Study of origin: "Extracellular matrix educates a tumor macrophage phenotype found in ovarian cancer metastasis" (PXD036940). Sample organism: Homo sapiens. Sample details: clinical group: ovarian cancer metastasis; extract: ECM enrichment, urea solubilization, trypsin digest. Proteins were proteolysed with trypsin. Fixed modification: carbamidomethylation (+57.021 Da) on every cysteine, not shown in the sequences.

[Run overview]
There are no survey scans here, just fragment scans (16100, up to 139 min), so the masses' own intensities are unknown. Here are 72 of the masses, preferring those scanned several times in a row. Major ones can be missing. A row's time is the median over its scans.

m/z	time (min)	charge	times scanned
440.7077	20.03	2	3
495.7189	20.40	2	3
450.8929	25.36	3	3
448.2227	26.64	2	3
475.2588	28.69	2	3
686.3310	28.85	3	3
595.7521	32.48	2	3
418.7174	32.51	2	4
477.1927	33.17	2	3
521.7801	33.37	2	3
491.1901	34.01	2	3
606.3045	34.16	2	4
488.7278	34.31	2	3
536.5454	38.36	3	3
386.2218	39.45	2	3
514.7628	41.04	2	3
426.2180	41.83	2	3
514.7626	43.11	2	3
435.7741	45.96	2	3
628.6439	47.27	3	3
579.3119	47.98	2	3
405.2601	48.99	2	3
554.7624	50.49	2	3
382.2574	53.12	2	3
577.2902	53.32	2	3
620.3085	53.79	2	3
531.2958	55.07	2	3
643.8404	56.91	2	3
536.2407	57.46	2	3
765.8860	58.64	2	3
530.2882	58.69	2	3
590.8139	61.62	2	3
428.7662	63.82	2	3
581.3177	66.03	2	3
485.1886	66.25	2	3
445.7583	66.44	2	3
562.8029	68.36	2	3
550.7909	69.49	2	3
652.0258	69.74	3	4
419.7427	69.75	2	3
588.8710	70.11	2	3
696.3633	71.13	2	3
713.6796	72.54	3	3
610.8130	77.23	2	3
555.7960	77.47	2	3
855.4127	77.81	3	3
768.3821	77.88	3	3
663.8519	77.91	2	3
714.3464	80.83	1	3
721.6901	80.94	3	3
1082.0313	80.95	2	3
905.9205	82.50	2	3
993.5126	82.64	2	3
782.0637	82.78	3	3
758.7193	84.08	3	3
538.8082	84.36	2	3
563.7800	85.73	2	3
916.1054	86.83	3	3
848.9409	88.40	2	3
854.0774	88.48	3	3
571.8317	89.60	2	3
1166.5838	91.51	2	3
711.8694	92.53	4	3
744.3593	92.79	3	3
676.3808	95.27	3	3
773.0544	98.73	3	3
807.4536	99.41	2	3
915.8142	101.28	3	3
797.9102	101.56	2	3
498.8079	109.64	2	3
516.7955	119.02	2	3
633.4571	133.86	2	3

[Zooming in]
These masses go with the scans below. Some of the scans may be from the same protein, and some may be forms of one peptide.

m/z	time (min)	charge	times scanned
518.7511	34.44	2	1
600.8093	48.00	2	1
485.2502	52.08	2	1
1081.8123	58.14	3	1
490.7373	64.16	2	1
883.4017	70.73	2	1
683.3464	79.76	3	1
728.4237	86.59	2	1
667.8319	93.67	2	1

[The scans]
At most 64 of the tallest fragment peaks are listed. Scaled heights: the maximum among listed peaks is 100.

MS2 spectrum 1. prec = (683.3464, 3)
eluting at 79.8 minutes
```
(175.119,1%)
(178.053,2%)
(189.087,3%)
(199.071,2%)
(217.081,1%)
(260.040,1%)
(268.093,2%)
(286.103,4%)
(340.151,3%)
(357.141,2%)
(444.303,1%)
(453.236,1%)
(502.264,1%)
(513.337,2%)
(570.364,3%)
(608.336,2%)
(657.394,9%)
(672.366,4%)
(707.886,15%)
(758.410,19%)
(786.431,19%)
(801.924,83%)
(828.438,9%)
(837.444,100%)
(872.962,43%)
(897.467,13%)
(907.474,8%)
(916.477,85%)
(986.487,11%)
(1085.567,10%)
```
Ions assigned: [(175.12, "y1 +R"), (444.30, "y3 +LR"), (502.26, "y8^2"), (608.34, "y10^2 +LV"), (672.37, "y11^2 +Q"), (707.89, "y12^2 +A"), (758.41, "y13^2 +T"), (801.92, "y14^2 +S"), (837.44, "y15^2 +A"), (872.96, "y16^2 +A"), (916.48, "y17^2 +S"), (217.08, "b2 +N[Deamidated]T"), (986.49, "y8-17"), (1085.57, "y9-17"), (828.44, "y15-18^2"), (907.47, "y17-18^2"), (199.07, "b2-18"), (286.10, "b3-18"), (357.14, "b4-18"), (189.09, "a2")]
Candidate: N[Deamidated]TSAASTAQLVEATEELRR
Match confidence: good
Could also be: none

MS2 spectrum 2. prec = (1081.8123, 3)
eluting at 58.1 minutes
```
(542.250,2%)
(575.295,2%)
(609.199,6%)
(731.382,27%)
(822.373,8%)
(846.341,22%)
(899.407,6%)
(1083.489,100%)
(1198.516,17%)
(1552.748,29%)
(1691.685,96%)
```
Ions assigned: [(899.41, "y8"), (1083.49, "y10 +PS"), (542.25, "y10^2"), (1198.52, "y11 +D"), (1691.69, "y15"), (846.34, "y15^2"), (575.30, "b6"), (731.38, "b8 +GV"), (1552.75, "b17"), (609.20, "int(P[Oxidation]GYCD)")]
Candidate: GPP[Oxidation]GHLGVP[Oxidation]GPQGPSGQP[Oxidation]GYCDPSSCSAYGVR
Match confidence: speculative
Could also be: none

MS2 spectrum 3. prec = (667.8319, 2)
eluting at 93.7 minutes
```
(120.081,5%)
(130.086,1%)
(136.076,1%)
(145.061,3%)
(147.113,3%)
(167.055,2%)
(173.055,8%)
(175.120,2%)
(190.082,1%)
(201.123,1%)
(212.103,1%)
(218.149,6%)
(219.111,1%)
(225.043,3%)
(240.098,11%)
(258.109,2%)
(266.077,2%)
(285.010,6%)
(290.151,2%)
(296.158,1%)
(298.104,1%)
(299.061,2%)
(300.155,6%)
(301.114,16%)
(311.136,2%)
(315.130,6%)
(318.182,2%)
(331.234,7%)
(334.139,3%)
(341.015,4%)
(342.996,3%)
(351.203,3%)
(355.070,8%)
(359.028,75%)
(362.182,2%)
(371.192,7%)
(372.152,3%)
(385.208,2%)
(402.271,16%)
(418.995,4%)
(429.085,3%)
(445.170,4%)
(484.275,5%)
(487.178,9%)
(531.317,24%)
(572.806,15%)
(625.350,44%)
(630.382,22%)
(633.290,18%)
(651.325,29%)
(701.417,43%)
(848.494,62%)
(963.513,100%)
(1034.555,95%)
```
Ions assigned: [(147.11, "y1 +K"), (218.15, "y2 +A"), (331.23, "y3 +L"), (402.27, "y4 +A"), (531.32, "y5 +E"), (630.38, "y6 +V"), (701.42, "y7 +A"), (848.49, "y8 +F"), (963.51, "y9 +D"), (1034.56, "y10 +A"), (173.06, "b1 +[Carbamyl]-E"), (301.11, "b2 +Q"), (372.15, "b3 +A"), (487.18, "b4 +D"), (130.09, "y1-17"), (201.12, "y2-17"), (572.81, "y11-18^2"), (145.06, "a1"), (219.11, "int(FA)"), (300.16, "int(AVE)"), (315.13, "int(QAD)"), (318.18, "int(FAV)"), (334.14, "int(ADF)"), (371.19, "int(AVEA)"), (385.21, "int(EALA)"), (120.08, "Imm-F")]
Candidate: [Carbamyl]-EQADFAVEALAK
Match confidence: good
Could also be: none

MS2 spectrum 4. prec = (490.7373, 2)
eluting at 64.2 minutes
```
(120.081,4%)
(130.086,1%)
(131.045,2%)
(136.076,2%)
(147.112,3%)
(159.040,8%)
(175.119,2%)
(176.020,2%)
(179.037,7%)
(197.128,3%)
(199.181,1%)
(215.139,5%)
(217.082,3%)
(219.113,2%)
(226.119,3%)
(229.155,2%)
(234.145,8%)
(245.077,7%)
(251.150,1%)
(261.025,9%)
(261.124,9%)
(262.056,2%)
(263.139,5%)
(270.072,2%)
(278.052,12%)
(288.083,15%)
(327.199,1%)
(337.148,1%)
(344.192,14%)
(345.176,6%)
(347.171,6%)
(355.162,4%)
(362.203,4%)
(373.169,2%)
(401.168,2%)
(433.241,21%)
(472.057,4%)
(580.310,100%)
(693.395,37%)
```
Ions assigned: [(147.11, "y1 +K"), (234.15, "y2 +S"), (362.20, "y3 +Q"), (433.24, "y4 +A"), (580.31, "y5 +F"), (693.40, "y6 +I"), (159.04, "b1 +[Carbamyl]-D"), (288.08, "b2 +E"), (401.17, "b3 +I"), (130.09, "y1-17"), (344.19, "y3-18"), (345.18, "y3-17"), (270.07, "b2-18"), (131.05, "a1"), (373.17, "a3"), (219.11, "int(FA)"), (347.17, "int(FAQ)"), (120.08, "Imm-F")]
Candidate: [Carbamyl]-DEIFAQSK
Match confidence: good
Could also be: none

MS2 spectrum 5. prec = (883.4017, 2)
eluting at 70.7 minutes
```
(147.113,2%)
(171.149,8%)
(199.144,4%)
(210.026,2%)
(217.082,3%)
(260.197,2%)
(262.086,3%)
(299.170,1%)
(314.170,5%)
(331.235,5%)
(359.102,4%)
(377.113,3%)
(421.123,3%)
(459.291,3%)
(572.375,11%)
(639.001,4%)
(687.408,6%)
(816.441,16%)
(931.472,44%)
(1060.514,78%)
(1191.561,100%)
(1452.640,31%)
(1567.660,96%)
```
Ions assigned: [(147.11, "y1 +K"), (260.20, "y2 +L"), (331.24, "y3 +A"), (459.29, "y4 +Q"), (572.38, "y5 +L"), (687.41, "y6 +D"), (816.44, "y7 +E"), (931.47, "y8 +D"), (1060.51, "y9 +E"), (1191.56, "y10 +M"), (1452.64, "y12 +TC"), (1567.66, "y13 +D"), (199.14, "b2 +VV"), (314.17, "b3 +D"), (171.15, "a2"), (217.08, "int(DT)"), (262.09, "int(TC)"), (359.10, "int(DTC-18)"), (377.11, "int(DTC)"), (421.12, "int(CME)")]
Candidate: VVDTCMEDEDLQALK
Match confidence: firm
Could also be: none

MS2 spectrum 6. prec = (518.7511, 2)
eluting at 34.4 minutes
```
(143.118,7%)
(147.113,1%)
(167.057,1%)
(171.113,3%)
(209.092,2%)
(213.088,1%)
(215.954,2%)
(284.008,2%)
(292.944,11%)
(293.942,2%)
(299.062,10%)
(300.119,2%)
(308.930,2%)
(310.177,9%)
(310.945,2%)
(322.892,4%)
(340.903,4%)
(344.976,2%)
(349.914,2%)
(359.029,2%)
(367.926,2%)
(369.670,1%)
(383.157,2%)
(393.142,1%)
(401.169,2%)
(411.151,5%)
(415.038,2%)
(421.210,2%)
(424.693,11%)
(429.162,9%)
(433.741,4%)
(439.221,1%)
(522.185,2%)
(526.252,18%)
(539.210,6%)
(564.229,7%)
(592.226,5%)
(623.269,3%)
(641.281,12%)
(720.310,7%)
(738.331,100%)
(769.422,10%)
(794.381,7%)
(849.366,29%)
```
Ions assigned: [(147.11, "y1 +K"), (310.18, "y2 +Y"), (439.22, "y3 +E"), (526.25, "y4 +S"), (641.28, "y5 +D"), (738.33, "y6 +P"), (369.67, "y6^2"), (171.11, "b2 +GL"), (421.21, "y3-18"), (623.27, "y5-18"), (849.37, "y7-17"), (424.69, "y7-18^2"), (143.12, "a2"), (213.09, "int(PD)"), (300.12, "int(PDS)"), (429.16, "int(PDSE)"), (592.23, "int(PDSEY)")]
Candidate: GLQPDSEYK
Match confidence: firm
Could also be: none

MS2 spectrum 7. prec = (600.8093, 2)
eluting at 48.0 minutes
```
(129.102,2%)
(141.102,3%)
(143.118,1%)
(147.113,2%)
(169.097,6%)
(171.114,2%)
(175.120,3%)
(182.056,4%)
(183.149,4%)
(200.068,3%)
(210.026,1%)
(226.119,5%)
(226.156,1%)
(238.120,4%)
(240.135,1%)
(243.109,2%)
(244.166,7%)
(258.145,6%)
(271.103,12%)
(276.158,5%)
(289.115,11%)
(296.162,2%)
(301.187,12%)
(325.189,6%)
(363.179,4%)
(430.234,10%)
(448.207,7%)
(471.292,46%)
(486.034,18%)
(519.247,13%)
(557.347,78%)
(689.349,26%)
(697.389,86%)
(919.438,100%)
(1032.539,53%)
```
Ions assigned: [(147.11, "y1 +K"), (276.16, "y2 +E"), (448.21, "y4 +GD"), (519.25, "y5 +A"), (689.35, "y7 +GL"), (919.44, "y9 +TE"), (1032.54, "y10 +L"), (169.10, "b2 +AP"), (129.10, "y1-18"), (258.15, "y2-18"), (141.10, "a2"), (143.12, "int(GL-28)"), (171.11, "int(GL)")]
Candidate: APLTEGLAGDEK
Match confidence: firm
Could also be: none

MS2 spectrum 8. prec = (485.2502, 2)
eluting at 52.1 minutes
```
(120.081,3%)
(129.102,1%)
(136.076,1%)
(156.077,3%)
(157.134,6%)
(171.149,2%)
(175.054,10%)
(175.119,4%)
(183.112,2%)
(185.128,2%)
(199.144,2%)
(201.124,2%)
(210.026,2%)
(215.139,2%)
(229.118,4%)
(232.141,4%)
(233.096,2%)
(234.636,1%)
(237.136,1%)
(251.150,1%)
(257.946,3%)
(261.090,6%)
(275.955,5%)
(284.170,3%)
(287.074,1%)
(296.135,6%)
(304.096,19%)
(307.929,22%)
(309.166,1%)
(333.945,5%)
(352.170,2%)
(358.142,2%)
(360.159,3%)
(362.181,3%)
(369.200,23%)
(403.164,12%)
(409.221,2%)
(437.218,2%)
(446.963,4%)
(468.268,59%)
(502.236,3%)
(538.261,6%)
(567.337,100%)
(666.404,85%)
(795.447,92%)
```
Ions assigned: [(175.12, "y1 +R"), (232.14, "y2 +G"), (369.20, "y3 +H"), (468.27, "y4 +V"), (234.64, "y4^2"), (567.34, "y5 +V"), (284.17, "y5^2"), (666.40, "y6 +V"), (795.45, "y7 +E"), (175.05, "b1 +[Carbamyl]-M"), (304.10, "b2 +E"), (403.16, "b3 +V"), (502.24, "b4 +V"), (352.17, "y3-17"), (171.15, "int(VV-28)"), (199.14, "int(VV)"), (201.12, "int(EV-28)"), (229.12, "int(EV)"), (237.14, "int(VH)")]
Candidate: [Carbamyl]-MEVVVHGR
Match confidence: good
Could also be: none

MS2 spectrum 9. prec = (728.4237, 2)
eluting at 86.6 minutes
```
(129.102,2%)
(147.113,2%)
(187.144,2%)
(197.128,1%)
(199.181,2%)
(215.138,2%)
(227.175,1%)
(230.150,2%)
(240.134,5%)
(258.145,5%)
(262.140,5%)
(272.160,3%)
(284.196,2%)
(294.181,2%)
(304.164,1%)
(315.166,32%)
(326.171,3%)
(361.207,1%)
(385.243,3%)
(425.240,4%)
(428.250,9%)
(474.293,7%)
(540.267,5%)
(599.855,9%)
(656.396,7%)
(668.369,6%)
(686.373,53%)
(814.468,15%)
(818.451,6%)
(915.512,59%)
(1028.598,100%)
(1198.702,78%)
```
Ions assigned: [(147.11, "y1 +K"), (262.14, "y2 +D"), (361.21, "y3 +V"), (474.29, "y4 +L"), (686.37, "y6 +PD"), (814.47, "y7 +K"), (915.51, "y8 +T"), (1028.60, "y9 +L"), (1198.70, "y11 +GI"), (599.86, "y11^2"), (656.40, "y12^2 +I"), (258.15, "b2 +[Carbamyl]-TI"), (315.17, "b3 +G"), (428.25, "b4 +I"), (129.10, "y1-18"), (240.13, "b2-18"), (230.15, "a2"), (187.14, "int(LT-28)"), (197.13, "int(LT-18)"), (199.18, "int(IL-28)"), (215.14, "int(LT)"), (227.18, "int(IL)"), (284.20, "int(IGI)"), (326.17, "int(PDL)"), (385.24, "int(GILT)"), (425.24, "int(PDLV)"), (540.27, "int(PDLVD)")]
Candidate: [Carbamyl]-TIGILTKPDLVDK
Match confidence: good
Could also be: none

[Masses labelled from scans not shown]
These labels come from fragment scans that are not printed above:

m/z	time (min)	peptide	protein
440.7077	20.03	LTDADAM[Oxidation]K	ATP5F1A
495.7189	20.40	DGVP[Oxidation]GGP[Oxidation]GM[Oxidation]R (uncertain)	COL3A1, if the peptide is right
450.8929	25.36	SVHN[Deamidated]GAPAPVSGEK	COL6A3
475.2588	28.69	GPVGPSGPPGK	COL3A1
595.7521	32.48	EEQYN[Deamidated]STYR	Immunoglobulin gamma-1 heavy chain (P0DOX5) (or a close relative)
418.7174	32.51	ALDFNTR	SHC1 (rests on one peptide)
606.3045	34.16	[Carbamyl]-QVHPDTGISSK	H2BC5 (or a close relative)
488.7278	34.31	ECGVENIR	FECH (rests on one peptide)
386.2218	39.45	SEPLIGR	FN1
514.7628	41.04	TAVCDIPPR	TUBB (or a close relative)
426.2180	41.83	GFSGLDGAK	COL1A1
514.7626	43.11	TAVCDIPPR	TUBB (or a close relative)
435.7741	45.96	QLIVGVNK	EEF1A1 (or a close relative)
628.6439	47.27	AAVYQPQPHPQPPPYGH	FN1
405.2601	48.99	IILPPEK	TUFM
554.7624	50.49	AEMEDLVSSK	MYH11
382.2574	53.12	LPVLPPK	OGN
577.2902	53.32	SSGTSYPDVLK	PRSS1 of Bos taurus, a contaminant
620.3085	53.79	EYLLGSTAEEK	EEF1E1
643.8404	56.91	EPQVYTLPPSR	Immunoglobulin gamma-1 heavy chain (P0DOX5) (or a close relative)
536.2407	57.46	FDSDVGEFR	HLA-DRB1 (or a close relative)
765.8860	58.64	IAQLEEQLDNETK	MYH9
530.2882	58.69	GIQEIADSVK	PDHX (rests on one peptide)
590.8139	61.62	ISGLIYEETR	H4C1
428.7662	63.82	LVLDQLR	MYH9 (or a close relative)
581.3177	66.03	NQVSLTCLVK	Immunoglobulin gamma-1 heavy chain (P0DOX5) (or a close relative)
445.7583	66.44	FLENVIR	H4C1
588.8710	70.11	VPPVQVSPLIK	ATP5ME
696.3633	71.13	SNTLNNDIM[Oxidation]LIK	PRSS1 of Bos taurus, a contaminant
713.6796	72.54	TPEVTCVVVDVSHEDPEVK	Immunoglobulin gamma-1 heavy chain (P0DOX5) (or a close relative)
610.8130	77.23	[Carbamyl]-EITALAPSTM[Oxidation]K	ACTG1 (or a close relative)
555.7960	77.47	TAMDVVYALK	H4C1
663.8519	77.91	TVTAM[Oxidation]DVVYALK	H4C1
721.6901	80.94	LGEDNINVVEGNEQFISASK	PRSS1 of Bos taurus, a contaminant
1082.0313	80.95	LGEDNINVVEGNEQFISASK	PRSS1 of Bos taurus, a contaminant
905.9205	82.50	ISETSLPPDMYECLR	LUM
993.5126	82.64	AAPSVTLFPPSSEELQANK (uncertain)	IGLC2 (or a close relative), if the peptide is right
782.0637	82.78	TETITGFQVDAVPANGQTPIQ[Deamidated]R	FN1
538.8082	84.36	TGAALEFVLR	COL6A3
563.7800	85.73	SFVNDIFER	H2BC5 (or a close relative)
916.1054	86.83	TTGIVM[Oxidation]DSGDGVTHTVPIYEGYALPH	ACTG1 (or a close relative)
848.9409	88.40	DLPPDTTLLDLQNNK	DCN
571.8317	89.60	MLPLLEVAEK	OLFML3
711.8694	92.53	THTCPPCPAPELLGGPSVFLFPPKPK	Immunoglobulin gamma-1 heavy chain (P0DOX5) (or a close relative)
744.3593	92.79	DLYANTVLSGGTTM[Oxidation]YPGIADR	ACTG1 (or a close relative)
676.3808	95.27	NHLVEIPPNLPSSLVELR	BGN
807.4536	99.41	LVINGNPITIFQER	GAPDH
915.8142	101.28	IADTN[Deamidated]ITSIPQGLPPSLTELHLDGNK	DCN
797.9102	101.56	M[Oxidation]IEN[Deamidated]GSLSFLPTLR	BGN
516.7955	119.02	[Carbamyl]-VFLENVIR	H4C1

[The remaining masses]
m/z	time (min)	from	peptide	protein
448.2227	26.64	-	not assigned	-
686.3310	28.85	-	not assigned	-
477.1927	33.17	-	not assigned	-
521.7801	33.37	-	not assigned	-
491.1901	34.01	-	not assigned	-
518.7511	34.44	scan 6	GLQPDSEYK	COL14A1
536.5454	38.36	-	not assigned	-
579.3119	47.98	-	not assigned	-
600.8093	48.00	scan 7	APLTEGLAGDEK	COL14A1
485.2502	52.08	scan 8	[Carbamyl]-MEVVVHGR	IFI16
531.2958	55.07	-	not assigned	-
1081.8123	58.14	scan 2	GPP[Oxidation]GHLGVP[Oxidation]GPQGPSGQP[Oxidation]GYCDPSSCSAYGVR (only a guess)	COL14A1, if the peptide is right
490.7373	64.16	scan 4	[Carbamyl]-DEIFAQSK	MYH10
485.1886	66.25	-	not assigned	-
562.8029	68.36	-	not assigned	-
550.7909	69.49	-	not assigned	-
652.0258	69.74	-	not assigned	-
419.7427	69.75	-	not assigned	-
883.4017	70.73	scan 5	VVDTCMEDEDLQALK	SEC23A
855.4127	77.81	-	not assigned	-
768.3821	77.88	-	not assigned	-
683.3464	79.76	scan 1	N[Deamidated]TSAASTAQLVEATEELRR	LAMB2
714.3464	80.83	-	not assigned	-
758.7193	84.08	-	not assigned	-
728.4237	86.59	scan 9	[Carbamyl]-TIGILTKPDLVDK	MX1
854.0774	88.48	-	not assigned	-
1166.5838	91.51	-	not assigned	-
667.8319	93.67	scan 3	[Carbamyl]-EQADFAVEALAK	MYH10 (or a close relative)
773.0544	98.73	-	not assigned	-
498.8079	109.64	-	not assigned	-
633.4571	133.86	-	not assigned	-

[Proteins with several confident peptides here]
- Scans 3 and 4: 2 peptides of Myosin-10 (MYH10, P35580). These scans cover residues 415-426 and 1669-1676 of its 1976 residues. 1 of the peptides could also come from a close relative.
- Scans 6 and 7: 2 peptides of Collagen alpha-1(XIV) chain (COL14A1, Q05707). These scans cover residues 477-488 and 976-984 of its 1796 residues. Scan 2 may belong here too.